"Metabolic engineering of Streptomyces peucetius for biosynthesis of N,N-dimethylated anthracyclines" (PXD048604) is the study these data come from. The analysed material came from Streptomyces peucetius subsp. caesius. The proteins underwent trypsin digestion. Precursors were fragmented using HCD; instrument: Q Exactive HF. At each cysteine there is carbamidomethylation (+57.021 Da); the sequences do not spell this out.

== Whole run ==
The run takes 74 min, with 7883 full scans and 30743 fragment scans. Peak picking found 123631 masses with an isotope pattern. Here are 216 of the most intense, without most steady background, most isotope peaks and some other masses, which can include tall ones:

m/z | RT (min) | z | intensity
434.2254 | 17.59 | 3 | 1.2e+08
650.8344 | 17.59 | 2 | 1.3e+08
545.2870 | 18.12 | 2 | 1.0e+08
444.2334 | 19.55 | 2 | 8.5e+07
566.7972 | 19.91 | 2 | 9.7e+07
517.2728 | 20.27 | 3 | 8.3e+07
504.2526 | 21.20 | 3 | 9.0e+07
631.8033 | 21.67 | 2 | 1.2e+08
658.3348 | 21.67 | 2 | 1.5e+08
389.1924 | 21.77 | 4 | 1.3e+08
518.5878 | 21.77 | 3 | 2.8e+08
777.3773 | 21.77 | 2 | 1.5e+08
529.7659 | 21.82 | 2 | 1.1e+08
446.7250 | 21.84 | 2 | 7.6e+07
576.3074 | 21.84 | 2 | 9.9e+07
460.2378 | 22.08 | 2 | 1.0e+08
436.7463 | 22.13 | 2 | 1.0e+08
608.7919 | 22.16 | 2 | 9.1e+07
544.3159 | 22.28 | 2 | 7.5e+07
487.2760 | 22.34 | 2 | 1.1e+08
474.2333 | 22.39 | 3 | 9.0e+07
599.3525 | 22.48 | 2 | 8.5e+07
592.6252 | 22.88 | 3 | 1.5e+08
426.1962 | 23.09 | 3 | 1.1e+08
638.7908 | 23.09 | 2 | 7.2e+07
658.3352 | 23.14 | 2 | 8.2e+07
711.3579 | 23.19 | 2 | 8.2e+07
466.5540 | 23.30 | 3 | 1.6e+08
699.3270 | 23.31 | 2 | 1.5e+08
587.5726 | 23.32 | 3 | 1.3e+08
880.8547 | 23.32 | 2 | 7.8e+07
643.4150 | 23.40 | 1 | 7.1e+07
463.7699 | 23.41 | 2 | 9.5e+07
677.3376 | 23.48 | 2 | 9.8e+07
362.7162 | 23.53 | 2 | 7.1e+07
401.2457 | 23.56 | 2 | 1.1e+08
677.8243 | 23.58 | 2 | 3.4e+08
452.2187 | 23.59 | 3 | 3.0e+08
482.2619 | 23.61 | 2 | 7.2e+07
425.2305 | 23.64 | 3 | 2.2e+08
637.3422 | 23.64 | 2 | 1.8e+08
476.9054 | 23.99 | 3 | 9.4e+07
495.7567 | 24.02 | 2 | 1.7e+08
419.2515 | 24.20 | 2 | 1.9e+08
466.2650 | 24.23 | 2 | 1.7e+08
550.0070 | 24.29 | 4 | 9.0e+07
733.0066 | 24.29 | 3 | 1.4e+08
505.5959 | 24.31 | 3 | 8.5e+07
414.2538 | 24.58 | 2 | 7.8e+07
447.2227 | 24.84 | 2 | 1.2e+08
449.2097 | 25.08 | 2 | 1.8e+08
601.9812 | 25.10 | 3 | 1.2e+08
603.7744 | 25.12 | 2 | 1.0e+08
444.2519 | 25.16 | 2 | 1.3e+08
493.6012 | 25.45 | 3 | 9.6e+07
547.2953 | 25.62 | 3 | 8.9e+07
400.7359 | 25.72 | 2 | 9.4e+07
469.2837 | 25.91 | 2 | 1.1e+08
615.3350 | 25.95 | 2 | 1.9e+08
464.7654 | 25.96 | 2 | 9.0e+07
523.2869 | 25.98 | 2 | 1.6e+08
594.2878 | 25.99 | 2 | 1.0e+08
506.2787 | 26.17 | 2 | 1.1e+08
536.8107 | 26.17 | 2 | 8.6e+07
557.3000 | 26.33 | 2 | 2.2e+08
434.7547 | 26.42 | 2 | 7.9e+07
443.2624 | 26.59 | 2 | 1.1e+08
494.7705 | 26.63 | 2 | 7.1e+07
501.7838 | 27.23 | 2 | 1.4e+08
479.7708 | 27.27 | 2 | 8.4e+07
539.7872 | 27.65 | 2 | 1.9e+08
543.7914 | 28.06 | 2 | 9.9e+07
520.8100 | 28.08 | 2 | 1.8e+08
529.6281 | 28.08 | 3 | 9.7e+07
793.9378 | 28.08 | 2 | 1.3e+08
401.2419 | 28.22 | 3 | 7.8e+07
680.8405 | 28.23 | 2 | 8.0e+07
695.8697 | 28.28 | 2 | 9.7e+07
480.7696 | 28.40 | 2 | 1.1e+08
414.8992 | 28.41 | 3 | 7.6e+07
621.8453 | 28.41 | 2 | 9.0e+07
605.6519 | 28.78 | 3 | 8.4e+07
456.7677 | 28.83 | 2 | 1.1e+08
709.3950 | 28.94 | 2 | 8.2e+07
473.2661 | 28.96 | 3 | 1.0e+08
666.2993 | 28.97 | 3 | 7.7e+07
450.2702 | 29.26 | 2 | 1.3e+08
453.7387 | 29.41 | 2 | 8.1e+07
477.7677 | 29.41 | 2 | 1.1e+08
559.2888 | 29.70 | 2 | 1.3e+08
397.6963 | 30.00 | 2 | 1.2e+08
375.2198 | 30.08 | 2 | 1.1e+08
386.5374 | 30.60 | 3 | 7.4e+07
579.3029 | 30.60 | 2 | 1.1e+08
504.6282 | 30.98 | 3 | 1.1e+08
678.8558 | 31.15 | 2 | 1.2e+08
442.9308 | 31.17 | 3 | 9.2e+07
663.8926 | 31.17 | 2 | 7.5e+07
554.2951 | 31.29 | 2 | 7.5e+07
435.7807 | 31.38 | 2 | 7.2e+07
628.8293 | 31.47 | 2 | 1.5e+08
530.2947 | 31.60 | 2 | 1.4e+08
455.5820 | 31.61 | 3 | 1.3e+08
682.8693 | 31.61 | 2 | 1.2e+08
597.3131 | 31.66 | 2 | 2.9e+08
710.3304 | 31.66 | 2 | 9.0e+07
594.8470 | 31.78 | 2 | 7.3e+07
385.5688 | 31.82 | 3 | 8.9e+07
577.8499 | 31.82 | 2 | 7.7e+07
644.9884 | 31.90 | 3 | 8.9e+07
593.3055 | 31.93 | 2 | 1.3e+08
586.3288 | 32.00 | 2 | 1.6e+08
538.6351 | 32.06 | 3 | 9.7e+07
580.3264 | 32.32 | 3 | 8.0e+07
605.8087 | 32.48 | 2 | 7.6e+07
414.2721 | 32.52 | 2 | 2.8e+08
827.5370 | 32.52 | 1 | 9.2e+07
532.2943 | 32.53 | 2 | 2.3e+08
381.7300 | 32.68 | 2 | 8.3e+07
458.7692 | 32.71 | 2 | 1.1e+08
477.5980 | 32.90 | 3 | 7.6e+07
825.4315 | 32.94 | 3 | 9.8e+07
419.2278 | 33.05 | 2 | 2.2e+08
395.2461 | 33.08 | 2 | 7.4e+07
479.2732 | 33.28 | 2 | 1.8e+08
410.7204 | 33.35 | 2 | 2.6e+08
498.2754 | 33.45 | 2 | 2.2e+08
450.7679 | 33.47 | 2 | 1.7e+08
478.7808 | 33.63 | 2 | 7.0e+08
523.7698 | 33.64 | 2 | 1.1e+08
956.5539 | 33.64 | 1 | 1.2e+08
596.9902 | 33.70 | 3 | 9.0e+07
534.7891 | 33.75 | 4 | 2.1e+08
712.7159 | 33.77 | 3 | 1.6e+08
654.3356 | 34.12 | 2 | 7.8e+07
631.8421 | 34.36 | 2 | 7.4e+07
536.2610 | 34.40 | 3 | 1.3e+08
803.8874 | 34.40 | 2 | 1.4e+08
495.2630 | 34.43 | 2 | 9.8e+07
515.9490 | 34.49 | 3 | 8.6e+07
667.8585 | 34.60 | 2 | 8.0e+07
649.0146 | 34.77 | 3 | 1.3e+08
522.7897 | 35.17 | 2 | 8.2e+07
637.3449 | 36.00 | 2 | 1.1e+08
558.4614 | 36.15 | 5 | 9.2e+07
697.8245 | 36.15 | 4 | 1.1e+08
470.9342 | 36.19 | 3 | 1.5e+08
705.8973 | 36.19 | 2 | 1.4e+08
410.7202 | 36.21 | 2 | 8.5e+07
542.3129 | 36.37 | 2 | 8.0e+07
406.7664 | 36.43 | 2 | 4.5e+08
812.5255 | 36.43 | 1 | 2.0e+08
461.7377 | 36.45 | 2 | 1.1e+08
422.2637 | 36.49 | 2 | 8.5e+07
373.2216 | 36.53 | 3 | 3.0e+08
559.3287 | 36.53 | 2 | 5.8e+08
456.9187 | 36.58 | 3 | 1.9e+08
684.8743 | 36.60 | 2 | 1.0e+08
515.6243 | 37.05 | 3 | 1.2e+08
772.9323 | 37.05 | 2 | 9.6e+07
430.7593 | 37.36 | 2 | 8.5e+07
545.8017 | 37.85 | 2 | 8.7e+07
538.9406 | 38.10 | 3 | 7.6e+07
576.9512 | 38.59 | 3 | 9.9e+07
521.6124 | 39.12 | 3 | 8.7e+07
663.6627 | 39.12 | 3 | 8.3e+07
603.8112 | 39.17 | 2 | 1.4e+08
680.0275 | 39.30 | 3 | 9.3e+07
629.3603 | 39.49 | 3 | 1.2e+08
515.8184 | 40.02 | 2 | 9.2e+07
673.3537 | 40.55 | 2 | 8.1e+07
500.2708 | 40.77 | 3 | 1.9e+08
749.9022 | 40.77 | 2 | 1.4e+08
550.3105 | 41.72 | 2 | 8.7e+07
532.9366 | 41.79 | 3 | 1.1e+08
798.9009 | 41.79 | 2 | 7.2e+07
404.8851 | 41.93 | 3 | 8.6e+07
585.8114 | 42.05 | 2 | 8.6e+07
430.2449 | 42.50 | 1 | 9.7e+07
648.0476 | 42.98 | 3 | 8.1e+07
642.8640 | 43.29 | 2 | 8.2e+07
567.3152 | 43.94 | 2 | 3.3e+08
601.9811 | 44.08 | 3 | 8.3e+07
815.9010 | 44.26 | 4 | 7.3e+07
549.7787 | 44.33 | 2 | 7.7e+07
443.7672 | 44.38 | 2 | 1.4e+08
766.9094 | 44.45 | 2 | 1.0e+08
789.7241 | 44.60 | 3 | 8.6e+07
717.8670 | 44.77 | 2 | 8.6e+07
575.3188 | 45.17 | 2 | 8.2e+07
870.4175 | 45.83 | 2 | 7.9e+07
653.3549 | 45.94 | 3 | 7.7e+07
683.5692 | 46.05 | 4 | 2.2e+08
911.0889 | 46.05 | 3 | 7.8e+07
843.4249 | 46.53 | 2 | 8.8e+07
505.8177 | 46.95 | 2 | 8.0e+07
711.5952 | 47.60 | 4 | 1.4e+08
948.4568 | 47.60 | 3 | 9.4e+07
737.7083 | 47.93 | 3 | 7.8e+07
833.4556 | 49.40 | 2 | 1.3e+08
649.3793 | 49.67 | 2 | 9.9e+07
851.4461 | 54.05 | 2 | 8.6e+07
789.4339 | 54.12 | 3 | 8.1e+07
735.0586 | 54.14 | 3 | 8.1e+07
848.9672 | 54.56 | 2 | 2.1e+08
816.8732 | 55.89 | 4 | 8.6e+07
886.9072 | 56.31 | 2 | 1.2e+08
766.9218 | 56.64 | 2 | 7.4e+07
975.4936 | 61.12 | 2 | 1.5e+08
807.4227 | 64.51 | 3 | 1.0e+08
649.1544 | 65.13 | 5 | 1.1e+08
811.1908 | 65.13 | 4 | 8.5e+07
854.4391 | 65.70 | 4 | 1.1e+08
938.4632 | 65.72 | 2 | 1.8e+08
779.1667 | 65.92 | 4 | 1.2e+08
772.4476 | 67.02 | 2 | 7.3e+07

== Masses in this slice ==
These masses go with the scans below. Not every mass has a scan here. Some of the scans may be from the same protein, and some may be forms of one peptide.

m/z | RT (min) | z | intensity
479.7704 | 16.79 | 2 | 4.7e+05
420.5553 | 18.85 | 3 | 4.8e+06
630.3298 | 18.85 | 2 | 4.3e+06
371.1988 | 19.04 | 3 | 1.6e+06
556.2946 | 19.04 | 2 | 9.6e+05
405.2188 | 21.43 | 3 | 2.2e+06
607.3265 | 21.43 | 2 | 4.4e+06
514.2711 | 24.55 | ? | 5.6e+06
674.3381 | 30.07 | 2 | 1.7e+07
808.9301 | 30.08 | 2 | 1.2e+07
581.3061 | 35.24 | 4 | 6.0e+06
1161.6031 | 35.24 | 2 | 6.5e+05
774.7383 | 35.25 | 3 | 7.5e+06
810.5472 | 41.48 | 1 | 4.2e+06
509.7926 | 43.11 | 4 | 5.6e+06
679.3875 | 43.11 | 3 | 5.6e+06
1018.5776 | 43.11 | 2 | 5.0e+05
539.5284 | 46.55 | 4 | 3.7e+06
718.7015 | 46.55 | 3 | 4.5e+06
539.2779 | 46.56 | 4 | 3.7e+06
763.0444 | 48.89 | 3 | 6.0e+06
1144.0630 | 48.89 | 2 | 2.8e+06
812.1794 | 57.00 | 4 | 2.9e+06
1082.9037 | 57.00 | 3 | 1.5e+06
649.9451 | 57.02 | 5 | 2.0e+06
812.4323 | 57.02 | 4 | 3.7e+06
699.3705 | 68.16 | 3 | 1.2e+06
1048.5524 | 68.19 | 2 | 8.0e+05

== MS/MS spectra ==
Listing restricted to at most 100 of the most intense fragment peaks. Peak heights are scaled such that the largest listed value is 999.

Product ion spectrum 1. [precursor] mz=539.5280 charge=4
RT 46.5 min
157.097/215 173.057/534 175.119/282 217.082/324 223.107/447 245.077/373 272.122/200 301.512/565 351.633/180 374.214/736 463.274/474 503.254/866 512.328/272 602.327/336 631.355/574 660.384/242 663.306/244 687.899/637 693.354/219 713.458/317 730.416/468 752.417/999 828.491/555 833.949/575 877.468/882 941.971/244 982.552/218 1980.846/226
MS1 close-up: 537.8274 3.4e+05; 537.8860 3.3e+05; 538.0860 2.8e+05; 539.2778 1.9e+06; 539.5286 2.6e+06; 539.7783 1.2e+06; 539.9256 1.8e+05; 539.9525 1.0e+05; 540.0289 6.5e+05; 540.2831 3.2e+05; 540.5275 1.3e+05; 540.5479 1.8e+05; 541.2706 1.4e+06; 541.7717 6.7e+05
Best match: VGDESYEIFRLDKVEGAAR picked at isotope +1
Posterior probability: 0.99
Source protein: Aconitate hydratase (acnA, A0ABY6IE04)
Fragment ions: b2 at 157.097, internal GD at 173.057, y1 at 175.119, internal ES at 217.082, internal DE at 245.077, b3 at 272.122, y4 at 374.214, y5 at 503.254, y6 at 602.327, y11++ at 631.355, y12++ at 687.899, y7 at 730.416, y13++ at 752.417, y14++ at 833.949, y15++ at 877.468

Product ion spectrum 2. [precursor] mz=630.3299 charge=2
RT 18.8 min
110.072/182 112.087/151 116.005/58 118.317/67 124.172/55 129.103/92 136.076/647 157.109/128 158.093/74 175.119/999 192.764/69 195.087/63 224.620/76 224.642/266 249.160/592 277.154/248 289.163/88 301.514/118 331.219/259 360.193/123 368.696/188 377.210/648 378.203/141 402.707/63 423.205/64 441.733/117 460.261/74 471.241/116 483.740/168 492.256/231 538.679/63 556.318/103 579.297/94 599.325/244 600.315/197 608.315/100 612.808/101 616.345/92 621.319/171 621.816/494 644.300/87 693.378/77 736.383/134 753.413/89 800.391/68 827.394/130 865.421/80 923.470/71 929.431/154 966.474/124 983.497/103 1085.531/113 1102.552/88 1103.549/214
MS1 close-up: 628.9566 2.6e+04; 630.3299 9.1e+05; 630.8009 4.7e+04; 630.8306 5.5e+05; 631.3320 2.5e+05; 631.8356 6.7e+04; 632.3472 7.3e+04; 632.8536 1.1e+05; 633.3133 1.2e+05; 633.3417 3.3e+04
Best match: YLTEHGVERR
Posterior probability: 0.99
Source protein: Aconitate hydratase (acnA, A0ABY6IE04)
Fragment ions: H immonium at 110.072, R-NH3 immonium at 112.087, Y immonium at 136.076, y1-H2O at 157.109, y1-NH3 at 158.093, y1 at 175.119, internal HG at 195.087, a2 at 249.160, b2 at 277.154, y2 at 331.219, b3-H2O at 360.193, y6-NH3++ at 368.696, y6++ at 377.210, b3 at 378.203, y7++ at 441.733, y3 at 460.261, y8-NH3++ at 483.740, y8++ at 492.256, y5-NH3 at 599.325, y5 at 616.345, precursor-H2O++ at 621.319, precursor-NH3++ at 621.816, b5 at 644.300, y6-NH3 at 736.383, y6 at 753.413, b7 at 800.391, y7-NH3 at 865.421, b8 at 929.431, y8-NH3 at 966.474, y8 at 983.497, b9 at 1085.531

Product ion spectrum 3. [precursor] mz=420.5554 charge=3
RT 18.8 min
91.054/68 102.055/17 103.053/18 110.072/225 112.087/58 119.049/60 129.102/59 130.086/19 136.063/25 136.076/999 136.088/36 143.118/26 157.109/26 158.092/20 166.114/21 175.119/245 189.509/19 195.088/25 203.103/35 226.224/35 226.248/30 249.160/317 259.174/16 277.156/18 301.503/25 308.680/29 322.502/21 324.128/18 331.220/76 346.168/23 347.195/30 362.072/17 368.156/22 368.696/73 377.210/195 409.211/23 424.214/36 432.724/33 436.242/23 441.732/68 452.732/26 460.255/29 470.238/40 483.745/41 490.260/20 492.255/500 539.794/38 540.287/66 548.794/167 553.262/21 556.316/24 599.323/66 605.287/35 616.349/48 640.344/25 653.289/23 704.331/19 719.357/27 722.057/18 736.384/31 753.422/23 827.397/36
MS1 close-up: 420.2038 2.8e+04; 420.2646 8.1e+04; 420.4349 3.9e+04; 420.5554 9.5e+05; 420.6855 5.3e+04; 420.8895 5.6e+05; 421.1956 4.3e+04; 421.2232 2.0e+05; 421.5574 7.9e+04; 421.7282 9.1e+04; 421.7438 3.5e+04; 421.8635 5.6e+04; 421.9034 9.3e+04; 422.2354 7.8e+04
The same neutral mass as scan 2, at another charge and at about the same time. Shared peaks include that scan's b2, y1, y2, y5, y6++, y7++ and y8++.
Best match: YLTEHGVERR
Posterior probability: 0.99
Source protein: Aconitate hydratase (acnA, A0ABY6IE04)
Fragment ions: E immonium at 102.055, H immonium at 110.072, R-NH3 immonium at 112.087, Y immonium at 136.076, y1-H2O at 157.109, y1-NH3 at 158.092, y2++ at 166.114, y1 at 175.119, internal HG at 195.088, a2 at 249.160, b2 at 277.156, y5++ at 308.680, internal EHG at 324.128, y2 at 331.220, internal TEH at 368.156, y6-NH3++ at 368.696, y6++ at 377.210, y7-H2O++ at 432.724, y7++ at 441.732, y8-NH3++ at 483.745, y8++ at 492.255, y9-H2O++ at 539.794, y9-NH3++ at 540.287, y9++ at 548.794, y5-NH3 at 599.323, y5 at 616.349, y6-NH3 at 736.384

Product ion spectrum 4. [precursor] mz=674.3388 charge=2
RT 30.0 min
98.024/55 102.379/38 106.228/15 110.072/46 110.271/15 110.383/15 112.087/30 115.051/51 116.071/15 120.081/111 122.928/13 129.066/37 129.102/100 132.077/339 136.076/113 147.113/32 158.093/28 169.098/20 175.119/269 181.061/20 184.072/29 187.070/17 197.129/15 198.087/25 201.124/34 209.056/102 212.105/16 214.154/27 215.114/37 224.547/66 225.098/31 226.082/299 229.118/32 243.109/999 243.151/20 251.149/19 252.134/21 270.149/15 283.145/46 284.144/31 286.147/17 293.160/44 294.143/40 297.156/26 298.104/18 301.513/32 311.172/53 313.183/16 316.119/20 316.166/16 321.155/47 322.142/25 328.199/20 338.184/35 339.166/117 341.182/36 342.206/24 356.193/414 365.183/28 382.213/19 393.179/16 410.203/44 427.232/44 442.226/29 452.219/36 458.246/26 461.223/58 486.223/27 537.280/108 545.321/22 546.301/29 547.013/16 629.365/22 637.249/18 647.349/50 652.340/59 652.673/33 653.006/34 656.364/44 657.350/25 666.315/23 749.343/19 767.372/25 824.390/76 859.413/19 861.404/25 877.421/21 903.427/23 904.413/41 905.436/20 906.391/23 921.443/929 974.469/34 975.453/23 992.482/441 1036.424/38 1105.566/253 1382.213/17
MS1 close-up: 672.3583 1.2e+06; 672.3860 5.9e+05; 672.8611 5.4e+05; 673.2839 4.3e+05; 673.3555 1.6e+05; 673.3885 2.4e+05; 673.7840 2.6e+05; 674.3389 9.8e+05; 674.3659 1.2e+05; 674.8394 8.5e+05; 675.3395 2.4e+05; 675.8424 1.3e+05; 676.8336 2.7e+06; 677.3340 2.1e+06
Best match: NQIAPGTEGGFTR
Posterior probability: 0.99
Source protein: Aconitate hydratase (acnA, A0ABY6IE04)
Fragment ions: R-NH3 immonium at 112.087, internal GG at 115.051, F immonium at 120.081, y1-NH3 at 158.093, internal AP at 169.098, y1 at 175.119, internal EG at 187.070, a2 at 215.114, b2-H2O at 225.098, b2-NH3 at 226.082, b2 at 243.109, a3 at 328.199, b3-H2O at 338.184, b3-NH3 at 339.166, b3 at 356.193, b4-NH3 at 410.203, b4 at 427.232, y9-H2O++ at 452.219, y9++ at 461.223, y5 at 537.280, y6 at 666.315, y7 at 767.372, y8 at 824.390, y9-H2O at 903.427, y9-NH3 at 904.413, y9 at 921.443, y10-H2O at 974.469, y10-NH3 at 975.453, y10 at 992.482, y11 at 1105.566

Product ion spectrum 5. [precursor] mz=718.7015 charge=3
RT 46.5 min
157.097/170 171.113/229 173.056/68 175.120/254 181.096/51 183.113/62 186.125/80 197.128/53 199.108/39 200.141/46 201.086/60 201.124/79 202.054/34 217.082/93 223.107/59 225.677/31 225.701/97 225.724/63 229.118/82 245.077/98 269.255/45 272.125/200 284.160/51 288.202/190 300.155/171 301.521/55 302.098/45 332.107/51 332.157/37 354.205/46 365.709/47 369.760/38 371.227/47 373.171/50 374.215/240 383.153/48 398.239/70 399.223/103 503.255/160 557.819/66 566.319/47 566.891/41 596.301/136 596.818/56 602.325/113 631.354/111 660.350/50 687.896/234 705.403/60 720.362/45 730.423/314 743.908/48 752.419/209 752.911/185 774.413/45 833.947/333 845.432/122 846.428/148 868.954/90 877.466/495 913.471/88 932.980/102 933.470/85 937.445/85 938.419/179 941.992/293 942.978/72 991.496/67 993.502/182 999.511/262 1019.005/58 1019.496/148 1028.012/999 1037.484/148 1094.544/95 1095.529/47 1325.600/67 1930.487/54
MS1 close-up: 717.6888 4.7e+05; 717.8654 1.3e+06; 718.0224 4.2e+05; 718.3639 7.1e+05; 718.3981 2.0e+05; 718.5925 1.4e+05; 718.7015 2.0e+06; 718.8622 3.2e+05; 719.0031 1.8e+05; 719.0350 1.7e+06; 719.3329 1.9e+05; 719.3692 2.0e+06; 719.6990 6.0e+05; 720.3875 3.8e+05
Best match: VGDESYEIFRLDKVEGAAR
Posterior probability: 0.99
Source protein: Aconitate hydratase (acnA, A0ABY6IE04)
Fragment ions: b2 at 157.097, internal GD at 173.056, y1 at 175.120, internal LD-CO at 201.124, internal ES at 217.082, internal LD at 229.118, internal DE at 245.077, b3 at 272.125, internal GDE at 302.098, internal DES at 332.107, y7++ at 365.709, y4 at 374.215, b4-H2O at 383.153, y5 at 503.255, y10++ at 557.819, y6 at 602.325, y11++ at 631.354, y12++ at 687.896, y7 at 730.423, y13-NH3++ at 743.908, y13++ at 752.419, y14++ at 833.947, y15-NH3++ at 868.954, y15++ at 877.466, y16-H2O++ at 932.980, y16-NH3++ at 933.470, y16++ at 941.992, y17++ at 999.511, y18-H2O++ at 1019.005, y18-NH3++ at 1019.496, y18++ at 1028.012

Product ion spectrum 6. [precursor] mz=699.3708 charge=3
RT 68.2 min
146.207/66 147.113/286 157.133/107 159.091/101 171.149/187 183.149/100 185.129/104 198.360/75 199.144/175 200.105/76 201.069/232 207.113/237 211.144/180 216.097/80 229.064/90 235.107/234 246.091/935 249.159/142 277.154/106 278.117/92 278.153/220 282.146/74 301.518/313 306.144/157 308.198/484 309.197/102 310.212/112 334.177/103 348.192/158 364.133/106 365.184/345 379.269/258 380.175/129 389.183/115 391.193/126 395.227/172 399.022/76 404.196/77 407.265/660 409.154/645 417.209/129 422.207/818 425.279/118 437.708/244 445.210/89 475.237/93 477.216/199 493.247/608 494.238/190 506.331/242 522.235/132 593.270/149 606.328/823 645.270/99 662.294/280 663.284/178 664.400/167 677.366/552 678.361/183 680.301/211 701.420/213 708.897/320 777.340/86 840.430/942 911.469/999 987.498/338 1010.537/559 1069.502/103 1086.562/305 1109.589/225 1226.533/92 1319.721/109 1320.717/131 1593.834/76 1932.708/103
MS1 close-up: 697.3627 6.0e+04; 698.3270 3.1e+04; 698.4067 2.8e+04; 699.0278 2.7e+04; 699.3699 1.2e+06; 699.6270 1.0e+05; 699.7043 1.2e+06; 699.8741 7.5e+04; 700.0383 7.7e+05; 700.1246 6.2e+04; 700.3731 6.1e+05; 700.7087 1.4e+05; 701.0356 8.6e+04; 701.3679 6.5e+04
Best match: MNYLASPPLVVAYALAGSMK
Posterior probability: 0.99
Source protein: Aconitate hydratase (acnA, A0ABY6IE04)
Fragment ions: y1 at 147.113, internal LA-CO at 157.133, internal VV-CO at 171.149, internal PL-CO at 183.149, internal LA at 185.129, internal VV at 199.144, internal AY-CO at 207.113, internal PL at 211.144, internal AGS at 216.097, b2-NH3 at 229.064, internal AY at 235.107, b2 at 246.091, internal YL-CO at 249.159, internal YL at 277.154, y2 at 278.153, internal SPP at 282.146, internal AYA at 306.144, internal PPL at 308.198, internal PLV at 310.212, internal VAY at 334.177, internal YLA at 348.192, y3 at 365.184, internal SPPL at 395.227, y4-H2O at 404.196, internal PPLV at 407.265, b3 at 409.154, y4 at 422.207, y5-H2O at 475.237, y5 at 493.247, internal PPLVV at 506.331, b4 at 522.235, b5 at 593.270, y6 at 606.328, b6-H2O at 662.294, b6-NH3 at 663.284, y7 at 677.366, b6 at 680.301, y14++ at 708.897, y8 at 840.430, y9 at 911.469, b9 at 987.498, y10 at 1010.537, b10 at 1086.562, y11 at 1109.589, y13 at 1319.721, y13 M+1 at 1320.717

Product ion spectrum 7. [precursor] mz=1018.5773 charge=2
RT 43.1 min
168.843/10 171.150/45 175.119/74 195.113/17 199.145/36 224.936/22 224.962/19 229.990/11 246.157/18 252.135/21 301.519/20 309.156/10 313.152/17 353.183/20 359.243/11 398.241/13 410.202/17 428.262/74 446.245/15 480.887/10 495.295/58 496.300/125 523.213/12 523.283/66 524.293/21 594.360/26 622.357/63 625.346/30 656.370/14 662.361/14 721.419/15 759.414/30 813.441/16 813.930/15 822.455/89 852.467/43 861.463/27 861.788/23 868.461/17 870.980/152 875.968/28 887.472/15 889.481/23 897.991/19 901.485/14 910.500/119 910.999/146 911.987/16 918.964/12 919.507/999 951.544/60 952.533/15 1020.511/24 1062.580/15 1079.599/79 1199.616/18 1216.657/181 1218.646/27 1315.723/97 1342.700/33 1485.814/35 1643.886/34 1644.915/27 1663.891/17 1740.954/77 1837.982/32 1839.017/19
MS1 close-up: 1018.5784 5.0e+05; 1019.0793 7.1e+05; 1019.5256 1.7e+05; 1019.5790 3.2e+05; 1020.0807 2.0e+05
Best match: VVPPGTGIVHQVNIEHLAR
Posterior probability: 0.99
Source protein: Aconitate hydratase (acnA, A0ABY6IE04)
Fragment ions: a2 at 171.150, y1 at 175.119, internal PP at 195.113, b2 at 199.145, y2 at 246.157, internal PPG at 252.135, internal PGTG at 313.152, internal PPGT at 353.183, y3 at 359.243, internal PPGTG at 410.202, y4 at 496.300, y5 at 625.346, b8 at 721.419, y15-H2O++ at 813.441, y15++ at 822.455, y7 at 852.467, y16++ at 870.980, y17-H2O++ at 910.500, y17-NH3++ at 910.999, y17++ at 919.507, y8 at 951.544, y9-NH3 at 1062.580, y9 at 1079.599, y10 at 1216.657, y11 at 1315.723, y15 at 1643.886, y16 at 1740.954

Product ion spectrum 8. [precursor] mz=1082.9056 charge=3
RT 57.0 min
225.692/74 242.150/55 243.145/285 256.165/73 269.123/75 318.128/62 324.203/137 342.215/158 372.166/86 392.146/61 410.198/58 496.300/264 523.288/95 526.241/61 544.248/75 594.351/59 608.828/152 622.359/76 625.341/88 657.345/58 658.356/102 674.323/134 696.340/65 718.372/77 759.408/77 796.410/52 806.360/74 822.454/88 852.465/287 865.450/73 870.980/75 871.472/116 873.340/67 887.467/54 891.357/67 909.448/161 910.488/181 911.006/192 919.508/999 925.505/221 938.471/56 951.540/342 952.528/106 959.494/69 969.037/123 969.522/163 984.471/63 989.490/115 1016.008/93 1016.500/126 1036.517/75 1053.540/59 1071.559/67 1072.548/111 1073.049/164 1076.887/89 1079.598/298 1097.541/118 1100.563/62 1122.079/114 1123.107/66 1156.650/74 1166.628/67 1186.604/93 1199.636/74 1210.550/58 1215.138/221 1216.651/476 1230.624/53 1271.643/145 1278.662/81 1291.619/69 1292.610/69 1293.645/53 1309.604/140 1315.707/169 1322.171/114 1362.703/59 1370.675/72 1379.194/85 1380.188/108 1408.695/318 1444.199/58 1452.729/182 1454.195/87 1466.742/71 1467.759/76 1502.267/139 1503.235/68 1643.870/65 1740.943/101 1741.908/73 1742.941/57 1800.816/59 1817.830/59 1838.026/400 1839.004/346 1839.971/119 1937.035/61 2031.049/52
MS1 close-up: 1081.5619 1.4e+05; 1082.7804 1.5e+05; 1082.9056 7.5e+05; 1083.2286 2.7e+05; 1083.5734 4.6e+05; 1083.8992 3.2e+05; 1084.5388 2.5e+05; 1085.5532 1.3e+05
Best match: WGQTAFDEFKVVPPGTGIVHQVNIEHLAR picked at isotope +1
Posterior probability: 0.99
Source protein: Aconitate hydratase (acnA, A0ABY6IE04)
Fragment ions: y3-NH3 at 342.215, b3 at 372.166, internal FDE at 392.146, y4 at 496.300, internal PPGTGI at 523.288, b5-H2O at 526.241, b5 at 544.248, y10++ at 608.828, y5 at 625.341, y11++ at 658.356, b12-NH3++ at 696.340, b7 at 806.360, y15++ at 822.454, y7 at 852.465, y16++ at 870.980, b17++ at 909.448, y17-H2O++ at 910.488, y17-NH3++ at 911.006, y17++ at 919.508, y8 at 951.540, y18++ at 969.037, precursor-NH3+++ at 1076.887, y9 at 1079.598, y10-NH3 at 1199.636, b10 at 1210.550, y10 at 1216.651, b11-H2O at 1291.619, b11-NH3 at 1292.610, b11 at 1309.604, y11 at 1315.707, b12 at 1408.695, y15 at 1643.870, y16 at 1740.943, y17 at 1838.026, y18 at 1937.035

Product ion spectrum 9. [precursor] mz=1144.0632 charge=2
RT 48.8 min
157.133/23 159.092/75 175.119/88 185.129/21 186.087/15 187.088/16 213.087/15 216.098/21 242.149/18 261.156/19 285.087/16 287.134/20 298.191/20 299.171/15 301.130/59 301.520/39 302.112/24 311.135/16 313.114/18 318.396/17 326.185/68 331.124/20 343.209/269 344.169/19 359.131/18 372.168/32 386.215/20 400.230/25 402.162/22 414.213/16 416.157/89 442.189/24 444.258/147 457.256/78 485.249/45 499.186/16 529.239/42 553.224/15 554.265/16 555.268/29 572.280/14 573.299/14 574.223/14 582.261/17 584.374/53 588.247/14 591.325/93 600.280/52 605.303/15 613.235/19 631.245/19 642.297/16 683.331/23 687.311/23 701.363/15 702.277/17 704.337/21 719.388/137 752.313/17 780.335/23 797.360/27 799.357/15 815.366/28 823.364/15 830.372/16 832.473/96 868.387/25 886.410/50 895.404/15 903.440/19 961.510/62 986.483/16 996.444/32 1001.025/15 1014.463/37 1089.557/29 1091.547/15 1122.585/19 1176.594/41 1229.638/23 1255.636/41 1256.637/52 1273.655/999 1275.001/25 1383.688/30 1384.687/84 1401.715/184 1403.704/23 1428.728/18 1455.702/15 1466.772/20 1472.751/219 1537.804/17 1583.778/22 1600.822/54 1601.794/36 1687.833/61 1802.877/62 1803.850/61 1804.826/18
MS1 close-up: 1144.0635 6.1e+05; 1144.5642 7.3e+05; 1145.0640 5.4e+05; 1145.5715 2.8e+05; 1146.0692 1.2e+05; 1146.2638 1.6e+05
Best match: ALGGWDSQAQPSQEIQFTPAR
Posterior probability: 0.99
Source protein: Aconitate hydratase (acnA, A0ABY6IE04)
Fragment ions: a2 at 157.133, W immonium at 159.092, y1 at 175.119, b2 at 185.129, internal SQ at 216.098, b3 at 242.149, internal SQA at 287.134, b4 at 299.171, internal GGW at 301.130, internal WD at 302.112, internal DSQ-H2O at 313.114, y3-NH3 at 326.185, internal DSQ at 331.124, y3 at 343.209, internal DSQA at 402.162, internal LGGW at 414.213, internal GGWD at 416.157, y4 at 444.258, a5 at 457.256, b5 at 485.249, a6 at 572.280, b6-H2O at 582.261, y5 at 591.325, b6 at 600.280, b7 at 687.311, y12++ at 701.363, y6 at 719.388, b8-H2O at 797.360, b8 at 815.366, y7 at 832.473, b9-H2O at 868.387, b9 at 886.410, y8 at 961.510, y17-NH3++ at 986.483, b10-H2O at 996.444, b10 at 1014.463, y9 at 1089.557, y10 at 1176.594, y11-H2O at 1255.636, y11-NH3 at 1256.637, y11 at 1273.655, y12-H2O at 1383.688, y12-NH3 at 1384.687, y12 at 1401.715, y13-NH3 at 1455.702, y13 at 1472.751, y14-NH3 at 1583.778, y14 at 1600.822, y15 at 1687.833, y16 at 1802.877

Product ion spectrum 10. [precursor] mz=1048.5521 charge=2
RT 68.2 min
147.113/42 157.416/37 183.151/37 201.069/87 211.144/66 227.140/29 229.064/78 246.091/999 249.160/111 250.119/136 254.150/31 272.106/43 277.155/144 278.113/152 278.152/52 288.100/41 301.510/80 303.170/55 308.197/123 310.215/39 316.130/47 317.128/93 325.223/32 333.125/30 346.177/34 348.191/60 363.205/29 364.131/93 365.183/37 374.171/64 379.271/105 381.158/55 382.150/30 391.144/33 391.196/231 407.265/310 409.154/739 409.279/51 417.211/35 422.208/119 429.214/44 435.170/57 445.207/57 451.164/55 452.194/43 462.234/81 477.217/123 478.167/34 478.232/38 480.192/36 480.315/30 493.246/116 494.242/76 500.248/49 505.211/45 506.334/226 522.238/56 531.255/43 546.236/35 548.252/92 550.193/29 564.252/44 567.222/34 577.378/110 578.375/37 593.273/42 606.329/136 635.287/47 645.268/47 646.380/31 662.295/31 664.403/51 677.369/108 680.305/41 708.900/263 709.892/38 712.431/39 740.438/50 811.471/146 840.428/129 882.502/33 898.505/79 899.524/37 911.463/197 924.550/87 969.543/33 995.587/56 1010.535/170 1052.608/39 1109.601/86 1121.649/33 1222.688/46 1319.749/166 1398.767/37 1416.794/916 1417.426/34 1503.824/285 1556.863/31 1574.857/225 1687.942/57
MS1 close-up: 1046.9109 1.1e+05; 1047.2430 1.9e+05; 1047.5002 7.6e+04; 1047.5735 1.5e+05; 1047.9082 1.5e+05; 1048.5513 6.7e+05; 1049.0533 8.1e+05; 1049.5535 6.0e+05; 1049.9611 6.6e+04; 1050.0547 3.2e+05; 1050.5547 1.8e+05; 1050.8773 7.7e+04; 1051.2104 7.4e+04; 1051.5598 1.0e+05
Same neutral mass as scan 6, in a different charge state and at about the same time. Shared peaks include scan 6's y6, y7, y8, y9, y10, y11, y13 and y14++.
Best match: MNYLASPPLVVAYALAGSMK
Posterior probability: 0.99
Source protein: Aconitate hydratase (acnA, A0ABY6IE04)
Fragment ions: y1 at 147.113, internal PL-CO at 183.151, internal PL at 211.144, b2-NH3 at 229.064, b2 at 246.091, internal YL-CO at 249.160, internal NY-CO at 250.119, internal YL at 277.155, internal NY at 278.113, y2 at 278.152, internal PPL at 308.197, internal PLV at 310.215, internal YLA at 348.191, y3 at 365.183, a3 at 381.158, b3-H2O at 391.144, internal NYL at 391.196, internal PPLV at 407.265, b3 at 409.154, internal PLVV at 409.279, y4 at 422.208, internal NYLA at 462.234, internal PLVVA at 480.315, y5 at 493.246, a4 at 494.242, b4-NH3 at 505.211, internal PPLVV at 506.334, b4 at 522.238, b5 at 593.273, y6 at 606.329, b6-H2O at 662.295, y7 at 677.369, b6 at 680.305, y14++ at 708.900, y8 at 840.428, y9 at 911.463, y10 at 1010.535, y11 at 1109.601, y12 at 1222.688, y13 at 1319.749, y14-H2O at 1398.767, y14 at 1416.794, y15 at 1503.824, y16-H2O at 1556.863, y16 at 1574.857, y17 at 1687.942

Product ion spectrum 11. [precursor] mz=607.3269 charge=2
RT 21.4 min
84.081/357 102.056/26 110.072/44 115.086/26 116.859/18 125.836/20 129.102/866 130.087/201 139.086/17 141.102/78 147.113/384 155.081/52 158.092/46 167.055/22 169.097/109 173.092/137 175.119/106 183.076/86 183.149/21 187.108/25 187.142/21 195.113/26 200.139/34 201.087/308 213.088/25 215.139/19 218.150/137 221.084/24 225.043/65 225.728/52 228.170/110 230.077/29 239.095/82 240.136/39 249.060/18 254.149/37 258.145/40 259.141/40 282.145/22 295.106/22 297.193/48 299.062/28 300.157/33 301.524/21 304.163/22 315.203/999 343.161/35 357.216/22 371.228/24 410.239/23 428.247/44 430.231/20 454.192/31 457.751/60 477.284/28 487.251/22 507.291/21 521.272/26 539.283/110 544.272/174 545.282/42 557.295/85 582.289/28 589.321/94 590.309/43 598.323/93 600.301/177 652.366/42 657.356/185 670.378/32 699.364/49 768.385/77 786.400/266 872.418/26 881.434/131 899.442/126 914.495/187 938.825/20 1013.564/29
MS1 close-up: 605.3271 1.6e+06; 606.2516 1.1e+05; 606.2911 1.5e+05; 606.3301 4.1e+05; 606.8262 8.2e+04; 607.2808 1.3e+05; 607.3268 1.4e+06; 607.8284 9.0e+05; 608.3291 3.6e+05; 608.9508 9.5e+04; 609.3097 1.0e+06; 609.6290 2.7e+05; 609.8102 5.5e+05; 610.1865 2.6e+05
Best match: EAVKELGGDPAK
Posterior probability: 0.99
Source protein: Aconitate hydratase (acnA, A0ABY6IE04)
Fragment ions: K-NH3 immonium at 84.081, a1 at 102.056, y1-H2O at 129.102, y1-NH3 at 130.087, internal PA-CO at 141.102, y1 at 147.113, internal PA at 169.097, a2 at 173.092, b2-H2O at 183.076, y2-H2O at 200.139, b2 at 201.087, internal DP at 213.088, y2 at 218.150, internal VK at 228.170, internal GGD at 230.077, internal KE-H2O at 240.136, internal KE at 258.145, b3-H2O at 282.145, y3-H2O at 297.193, b3 at 300.157, y3 at 315.203, internal LGGD at 343.161, internal VKE at 357.216, internal KEL at 371.228, b4-H2O at 410.239, b4 at 428.247, y4 at 430.231, y9++ at 457.751, y5 at 487.251, y10++ at 507.291, b5-H2O at 539.283, y6 at 544.272, b5 at 557.295, precursor-H2O++ at 598.323, b6-H2O at 652.366, y7 at 657.356, b6 at 670.378, y8-H2O at 768.385, y8 at 786.400, b9-H2O at 881.434, b9 at 899.442, y9 at 914.495, y10 at 1013.564

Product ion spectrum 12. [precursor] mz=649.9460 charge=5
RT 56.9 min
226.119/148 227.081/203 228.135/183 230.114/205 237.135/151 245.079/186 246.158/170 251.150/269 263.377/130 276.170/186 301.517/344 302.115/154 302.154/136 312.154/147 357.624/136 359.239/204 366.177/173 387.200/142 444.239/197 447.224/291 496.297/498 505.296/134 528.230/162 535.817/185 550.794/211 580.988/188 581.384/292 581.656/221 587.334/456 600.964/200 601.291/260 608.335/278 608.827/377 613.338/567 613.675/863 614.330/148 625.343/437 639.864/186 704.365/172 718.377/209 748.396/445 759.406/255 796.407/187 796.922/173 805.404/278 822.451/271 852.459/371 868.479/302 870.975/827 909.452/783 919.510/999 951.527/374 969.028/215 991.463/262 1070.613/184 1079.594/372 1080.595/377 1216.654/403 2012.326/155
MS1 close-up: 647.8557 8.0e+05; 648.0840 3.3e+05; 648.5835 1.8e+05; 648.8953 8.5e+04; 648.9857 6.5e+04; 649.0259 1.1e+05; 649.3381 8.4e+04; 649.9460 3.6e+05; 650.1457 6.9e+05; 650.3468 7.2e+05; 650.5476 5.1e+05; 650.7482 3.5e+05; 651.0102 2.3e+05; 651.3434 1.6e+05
Against scan 7, the neutral mass is about 1209.55 Da heavier. Shared peaks include scan 7's y5, y7, y8, y9, y10, y15++, y16++ and y17++.
Best match: WGQTAFDEFKVVPPGTGIVHQVNIEHLAR
Posterior probability: 0.90
Source protein: Aconitate hydratase (acnA, A0ABY6IE04)
Fragment ions: internal QV at 228.135, internal QT at 230.114, internal VH at 237.135, internal DE at 245.079, y2 at 246.158, internal HL at 251.150, internal FK at 276.170, y3 at 359.239, y4 at 496.297, y16+++ at 580.988, y10++ at 608.827, y17+++ at 613.338, y17+++ M+1 at 613.675, y5 at 625.343, y15++ at 822.451, y7 at 852.459, y16++ at 870.975, b17++ at 909.452, y17++ at 919.510, y8 at 951.527, y18++ at 969.028, y9 at 1079.594, y9 M+1 at 1080.595, y10 at 1216.654

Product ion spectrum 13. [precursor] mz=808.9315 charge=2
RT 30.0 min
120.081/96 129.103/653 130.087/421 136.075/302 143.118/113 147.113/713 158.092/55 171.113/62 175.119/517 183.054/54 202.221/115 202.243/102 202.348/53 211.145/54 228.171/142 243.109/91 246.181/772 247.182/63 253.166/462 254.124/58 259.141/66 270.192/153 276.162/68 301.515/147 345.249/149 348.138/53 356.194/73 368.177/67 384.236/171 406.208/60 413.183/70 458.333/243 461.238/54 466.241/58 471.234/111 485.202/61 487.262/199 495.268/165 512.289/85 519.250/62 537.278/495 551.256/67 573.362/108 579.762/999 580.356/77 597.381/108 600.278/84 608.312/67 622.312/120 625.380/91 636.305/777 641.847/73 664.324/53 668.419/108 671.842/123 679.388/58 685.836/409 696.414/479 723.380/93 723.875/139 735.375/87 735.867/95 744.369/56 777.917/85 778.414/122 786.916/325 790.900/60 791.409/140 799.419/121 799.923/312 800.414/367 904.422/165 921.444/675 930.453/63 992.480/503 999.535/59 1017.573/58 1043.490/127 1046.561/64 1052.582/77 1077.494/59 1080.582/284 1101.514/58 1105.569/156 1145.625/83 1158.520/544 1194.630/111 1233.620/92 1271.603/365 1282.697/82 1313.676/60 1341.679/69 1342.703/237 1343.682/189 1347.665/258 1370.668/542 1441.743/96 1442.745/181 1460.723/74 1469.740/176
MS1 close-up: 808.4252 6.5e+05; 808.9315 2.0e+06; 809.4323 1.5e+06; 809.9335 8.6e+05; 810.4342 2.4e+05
Compared with scan 4, this peptide measures about 269.19 Da heavier. Shared peaks include that scan's y1, y5, y9, y10 and y11. Moved by the same mass: scan 4's b2 to 512.289 (b4 here), b3 to 625.380 (b5 here), b4 to 696.414 (b6 here).
Best match: LRNQIAPGTEGGFTR
Posterior probability: 0.99
Source protein: Aconitate hydratase (acnA, A0ABY6IE04)
Fragment ions: F immonium at 120.081, y1-NH3 at 158.092, y1 at 175.119, b2-NH3 at 253.166, y2-NH3 at 259.141, b2 at 270.192, internal NQI at 356.194, b3 at 384.236, y3-NH3 at 406.208, b4-NH3 at 495.268, b4 at 512.289, y5 at 537.278, a5 at 597.381, y12-H2O++ at 608.312, b5 at 625.380, a6 at 668.419, b6-NH3 at 679.388, b6 at 696.414, precursor-H2O++ at 799.923, precursor-NH3++ at 800.414, y9-NH3 at 904.422, y9 at 921.444, y10 at 992.480, a10 at 1052.582, b10 at 1080.582, y11 at 1105.569, b12 at 1194.630, y12 at 1233.620, b13 at 1341.679, y13 at 1347.665, b14 at 1442.745

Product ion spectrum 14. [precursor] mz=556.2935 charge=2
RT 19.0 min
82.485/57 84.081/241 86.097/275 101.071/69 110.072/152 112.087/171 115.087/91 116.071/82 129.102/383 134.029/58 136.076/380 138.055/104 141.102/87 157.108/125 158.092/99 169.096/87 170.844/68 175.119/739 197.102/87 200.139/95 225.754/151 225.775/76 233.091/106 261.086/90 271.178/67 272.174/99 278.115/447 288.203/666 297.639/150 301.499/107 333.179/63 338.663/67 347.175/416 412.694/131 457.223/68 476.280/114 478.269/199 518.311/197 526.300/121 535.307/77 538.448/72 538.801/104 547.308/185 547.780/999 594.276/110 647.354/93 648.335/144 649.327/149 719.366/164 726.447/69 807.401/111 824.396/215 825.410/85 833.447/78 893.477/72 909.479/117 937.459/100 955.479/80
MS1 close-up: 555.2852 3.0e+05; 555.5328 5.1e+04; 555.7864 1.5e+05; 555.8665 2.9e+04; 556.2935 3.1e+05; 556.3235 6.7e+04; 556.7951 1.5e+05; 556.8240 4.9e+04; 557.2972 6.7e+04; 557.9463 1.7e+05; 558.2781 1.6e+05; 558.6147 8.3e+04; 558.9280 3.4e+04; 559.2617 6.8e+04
Best match: RGNHEVMIR
Posterior probability: 0.99
Source protein: Aconitate hydratase (acnA, A0ABY6IE04)
Fragment ions: L/I immonium at 86.097, H immonium at 110.072, R-NH3 immonium at 112.087, y1-H2O at 157.108, y1-NH3 at 158.092, y1 at 175.119, b2-NH3 at 197.102, y2-NH3 at 271.178, y2 at 288.203, b5++ at 297.639, b6-NH3++ at 338.663, b6++ at 347.175, b7++ at 412.694, y4 at 518.311, precursor-NH3++ at 547.780, b5 at 594.276, y5 at 647.354, b8 at 937.459, y8 at 955.479

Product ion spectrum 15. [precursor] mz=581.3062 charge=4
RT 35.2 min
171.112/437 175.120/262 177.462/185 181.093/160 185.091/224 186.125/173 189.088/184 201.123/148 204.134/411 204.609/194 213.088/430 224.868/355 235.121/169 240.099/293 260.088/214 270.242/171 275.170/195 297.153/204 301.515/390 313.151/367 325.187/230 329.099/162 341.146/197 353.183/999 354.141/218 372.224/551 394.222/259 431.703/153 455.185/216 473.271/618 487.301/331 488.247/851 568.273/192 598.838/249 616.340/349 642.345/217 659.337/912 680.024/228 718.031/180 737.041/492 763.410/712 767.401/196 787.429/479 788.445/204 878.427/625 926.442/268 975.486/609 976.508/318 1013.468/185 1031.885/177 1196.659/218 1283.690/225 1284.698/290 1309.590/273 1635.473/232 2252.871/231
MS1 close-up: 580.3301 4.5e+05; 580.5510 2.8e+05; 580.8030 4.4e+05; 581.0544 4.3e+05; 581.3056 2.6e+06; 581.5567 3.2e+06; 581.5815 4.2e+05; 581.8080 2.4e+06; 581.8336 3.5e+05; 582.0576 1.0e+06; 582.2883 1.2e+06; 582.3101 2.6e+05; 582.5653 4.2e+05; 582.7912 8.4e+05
Best match: LGDSVTTDHISPAGAIKADTPAGK
Posterior probability: 0.90
Source protein: Aconitate hydratase (acnA, A0ABY6IE04)
Fragment ions: b2 at 171.112, y2-H2O at 186.125, y2 at 204.134, internal GDS at 260.088, y3 at 275.170, internal PAGA at 297.153, internal SPAG at 313.151, internal TDH at 354.141, y4 at 372.224, y8++ at 394.222, internal TTDH at 455.185, y5 at 473.271, y13++ at 598.838, y14++ at 642.345, y7 at 659.337, y22+++ at 718.031, y23+++ at 737.041, y8 at 787.429, y13 at 1196.659, y14 at 1283.690, y14 M+1 at 1284.698

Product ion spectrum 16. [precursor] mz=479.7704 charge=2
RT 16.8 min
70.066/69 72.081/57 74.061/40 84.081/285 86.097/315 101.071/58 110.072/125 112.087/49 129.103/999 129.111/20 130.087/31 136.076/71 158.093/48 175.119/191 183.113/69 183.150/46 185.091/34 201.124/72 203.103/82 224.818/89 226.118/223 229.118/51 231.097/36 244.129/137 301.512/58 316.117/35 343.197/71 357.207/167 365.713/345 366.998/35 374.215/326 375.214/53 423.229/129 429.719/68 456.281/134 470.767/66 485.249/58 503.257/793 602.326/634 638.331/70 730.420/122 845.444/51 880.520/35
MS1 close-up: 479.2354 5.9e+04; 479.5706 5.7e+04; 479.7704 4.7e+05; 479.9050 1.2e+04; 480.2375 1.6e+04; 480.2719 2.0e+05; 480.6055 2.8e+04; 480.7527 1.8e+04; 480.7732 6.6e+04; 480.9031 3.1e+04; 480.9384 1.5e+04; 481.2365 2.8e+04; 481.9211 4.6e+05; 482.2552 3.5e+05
Against scan 5, the neutral mass is about 1195.56 Da lighter. Shared peaks include that scan's y1, y4, y5, y6, y7 and y7++.
Best match: LDKVEGAAR
Posterior probability: 0.99
Source protein: Aconitate hydratase (acnA, A0ABY6IE04)
Fragment ions: V immonium at 72.081, K-NH3 immonium at 84.081, L/I immonium at 86.097, R-NH3 immonium at 112.087, y1-NH3 at 158.093, y1 at 175.119, a2 at 201.124, b2 at 229.118, internal DK at 244.129, internal DKV at 343.197, y7++ at 365.713, y4 at 374.215, y8++ at 423.229, b4 at 456.281, precursor-H2O++ at 470.767, y5-H2O at 485.249, y5 at 503.257, y6 at 602.326, y7 at 730.420, y8 at 845.444

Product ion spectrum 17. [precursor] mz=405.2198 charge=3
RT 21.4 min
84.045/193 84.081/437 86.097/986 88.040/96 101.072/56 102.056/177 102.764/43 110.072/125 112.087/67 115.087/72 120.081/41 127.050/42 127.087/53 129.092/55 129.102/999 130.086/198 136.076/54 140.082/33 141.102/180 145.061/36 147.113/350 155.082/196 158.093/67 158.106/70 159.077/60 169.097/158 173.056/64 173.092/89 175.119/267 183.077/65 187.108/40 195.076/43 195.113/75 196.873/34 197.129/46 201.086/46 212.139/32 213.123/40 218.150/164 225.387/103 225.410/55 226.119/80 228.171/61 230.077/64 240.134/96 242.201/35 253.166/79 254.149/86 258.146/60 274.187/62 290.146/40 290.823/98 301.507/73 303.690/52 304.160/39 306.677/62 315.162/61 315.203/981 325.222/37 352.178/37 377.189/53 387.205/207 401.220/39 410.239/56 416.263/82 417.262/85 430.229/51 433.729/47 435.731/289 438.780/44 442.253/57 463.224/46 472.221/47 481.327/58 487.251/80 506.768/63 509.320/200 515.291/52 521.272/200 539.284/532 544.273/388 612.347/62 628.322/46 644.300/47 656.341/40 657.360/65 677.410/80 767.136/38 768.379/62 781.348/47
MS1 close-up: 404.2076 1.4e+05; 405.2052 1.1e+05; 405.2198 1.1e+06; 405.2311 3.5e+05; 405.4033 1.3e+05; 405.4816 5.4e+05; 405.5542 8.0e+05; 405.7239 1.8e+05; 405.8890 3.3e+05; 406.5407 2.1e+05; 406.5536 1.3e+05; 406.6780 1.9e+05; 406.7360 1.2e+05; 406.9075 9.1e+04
The same neutral mass as scan 11, in a different charge state and at about the same time. The peaks in common include scan 11's b2, y1, y2, y3, y4, y5, y6 and y7.
Best match: EAVKELGGDPAK
Posterior probability: 0.99
Source protein: Aconitate hydratase (acnA, A0ABY6IE04)
Fragment ions: E-H2O immonium at 84.045, K-NH3 immonium at 84.081, L/I immonium at 86.097, D immonium at 88.040, a1 at 102.056, y1-H2O at 129.102, y1-NH3 at 130.086, y1 at 147.113, y3++ at 158.106, a2 at 173.092, b2-H2O at 183.077, b2 at 201.086, y2 at 218.150, internal GGD at 230.077, y3 at 315.203, b4-H2O at 410.239, y4 at 430.229, y5 at 487.251, b5-H2O at 539.284, y6 at 544.273, y7 at 657.360

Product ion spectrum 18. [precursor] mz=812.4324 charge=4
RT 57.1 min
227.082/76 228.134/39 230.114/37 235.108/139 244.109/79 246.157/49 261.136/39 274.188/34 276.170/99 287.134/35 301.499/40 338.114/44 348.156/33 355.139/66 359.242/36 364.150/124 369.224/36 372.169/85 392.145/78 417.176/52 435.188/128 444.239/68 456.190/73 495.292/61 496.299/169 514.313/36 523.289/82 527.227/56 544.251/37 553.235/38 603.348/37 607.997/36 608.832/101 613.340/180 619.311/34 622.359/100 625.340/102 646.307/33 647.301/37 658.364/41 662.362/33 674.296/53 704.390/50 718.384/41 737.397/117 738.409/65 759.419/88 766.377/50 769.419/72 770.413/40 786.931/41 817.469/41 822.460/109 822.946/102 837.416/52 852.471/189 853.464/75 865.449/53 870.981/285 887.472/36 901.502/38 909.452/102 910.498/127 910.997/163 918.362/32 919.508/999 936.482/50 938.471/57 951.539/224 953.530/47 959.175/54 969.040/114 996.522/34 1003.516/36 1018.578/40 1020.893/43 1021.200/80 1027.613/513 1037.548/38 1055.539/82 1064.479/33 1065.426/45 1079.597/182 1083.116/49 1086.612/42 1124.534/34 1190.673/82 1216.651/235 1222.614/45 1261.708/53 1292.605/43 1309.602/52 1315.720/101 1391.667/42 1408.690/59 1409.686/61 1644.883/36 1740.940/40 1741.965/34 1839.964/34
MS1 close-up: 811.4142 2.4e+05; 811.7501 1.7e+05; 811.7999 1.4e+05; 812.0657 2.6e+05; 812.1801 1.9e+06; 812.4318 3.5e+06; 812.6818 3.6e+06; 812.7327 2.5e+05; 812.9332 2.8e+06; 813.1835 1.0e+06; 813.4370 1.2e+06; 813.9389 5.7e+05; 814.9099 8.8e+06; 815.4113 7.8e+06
Best match: WGQTAFDEFKVVPPGTGIVHQVNIEHLAR picked at isotope +1
Posterior probability: 0.99
Source protein: Aconitate hydratase (acnA, A0ABY6IE04)
Fragment ions: internal QV at 228.134, internal QT at 230.114, b2 at 244.109, y2 at 246.157, internal FK at 276.170, internal GQT at 287.134, b3-NH3 at 355.139, y3 at 359.242, b3 at 372.169, internal FDE at 392.145, internal TAFD at 435.188, b4-NH3 at 456.190, y4 at 496.299, internal PPGTGI at 523.289, b5-NH3 at 527.227, b5 at 544.251, y10++ at 608.832, y17+++ at 613.340, y5 at 625.340, b11-H2O++ at 646.307, y11++ at 658.364, b6-NH3 at 674.296, y15++ at 822.460, y7 at 852.471, y16++ at 870.981, b17++ at 909.452, y17-H2O++ at 910.498, y17-NH3++ at 910.997, b8-NH3 at 918.362, y17++ at 919.508, y8 at 951.539, y18++ at 969.040, y19++ at 1018.578, b9-NH3 at 1065.426, y9 at 1079.597, y10 at 1216.651, b11-NH3 at 1292.605, y11 at 1315.720, b12-NH3 at 1391.667, b12 at 1408.690, b12 M+1 at 1409.686, y16 at 1740.940

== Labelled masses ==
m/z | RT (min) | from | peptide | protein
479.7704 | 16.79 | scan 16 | LDKVEGAAR | acnA
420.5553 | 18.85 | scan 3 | YLTEHGVERR | acnA
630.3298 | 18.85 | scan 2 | YLTEHGVERR | acnA
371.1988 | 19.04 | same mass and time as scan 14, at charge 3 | RGNHEVMIR | acnA
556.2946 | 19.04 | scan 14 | RGNHEVMIR | acnA
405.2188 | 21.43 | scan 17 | EAVKELGGDPAK | acnA
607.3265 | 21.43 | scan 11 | EAVKELGGDPAK | acnA
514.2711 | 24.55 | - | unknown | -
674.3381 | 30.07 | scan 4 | NQIAPGTEGGFTR | acnA
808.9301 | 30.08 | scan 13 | LRNQIAPGTEGGFTR | acnA
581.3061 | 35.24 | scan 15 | LGDSVTTDHISPAGAIKADTPAGK | acnA
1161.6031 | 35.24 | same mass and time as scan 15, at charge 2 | LGDSVTTDHISPAGAIKADTPAGK | acnA
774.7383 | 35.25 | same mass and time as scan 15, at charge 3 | LGDSVTTDHISPAGAIKADTPAGK | acnA
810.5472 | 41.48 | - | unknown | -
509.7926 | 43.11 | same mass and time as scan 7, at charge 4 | VVPPGTGIVHQVNIEHLAR | acnA
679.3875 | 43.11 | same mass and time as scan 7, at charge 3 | VVPPGTGIVHQVNIEHLAR | acnA
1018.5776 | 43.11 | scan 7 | VVPPGTGIVHQVNIEHLAR | acnA
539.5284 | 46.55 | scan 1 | VGDESYEIFRLDKVEGAAR picked at isotope +1 | acnA
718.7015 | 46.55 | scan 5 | VGDESYEIFRLDKVEGAAR | acnA
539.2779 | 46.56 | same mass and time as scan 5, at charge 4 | VGDESYEIFRLDKVEGAAR | acnA
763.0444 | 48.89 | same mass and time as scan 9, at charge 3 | ALGGWDSQAQPSQEIQFTPAR | acnA
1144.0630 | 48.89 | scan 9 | ALGGWDSQAQPSQEIQFTPAR | acnA
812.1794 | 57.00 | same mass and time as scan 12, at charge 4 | WGQTAFDEFKVVPPGTGIVHQVNIEHLAR | acnA
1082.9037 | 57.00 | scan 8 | WGQTAFDEFKVVPPGTGIVHQVNIEHLAR picked at isotope +1 | acnA
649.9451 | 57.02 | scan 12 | WGQTAFDEFKVVPPGTGIVHQVNIEHLAR | acnA
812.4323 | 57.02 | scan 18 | WGQTAFDEFKVVPPGTGIVHQVNIEHLAR picked at isotope +1 | acnA
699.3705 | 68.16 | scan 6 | MNYLASPPLVVAYALAGSMK | acnA
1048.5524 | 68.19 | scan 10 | MNYLASPPLVVAYALAGSMK | acnA

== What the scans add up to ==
- Scans 1, 2, 3, 4, 5, 6, 7, 8, 9, 10, 11, 12, 13, 14, 15, 16, 17 and 18: 12 peptides of Aconitate hydratase (acnA, A0ABY6IE04). These scans cover residues 19-37, 65-85, 105-116, 162-190, 562-581, 685-718, 727-735 and 743-757 of its 910 residues.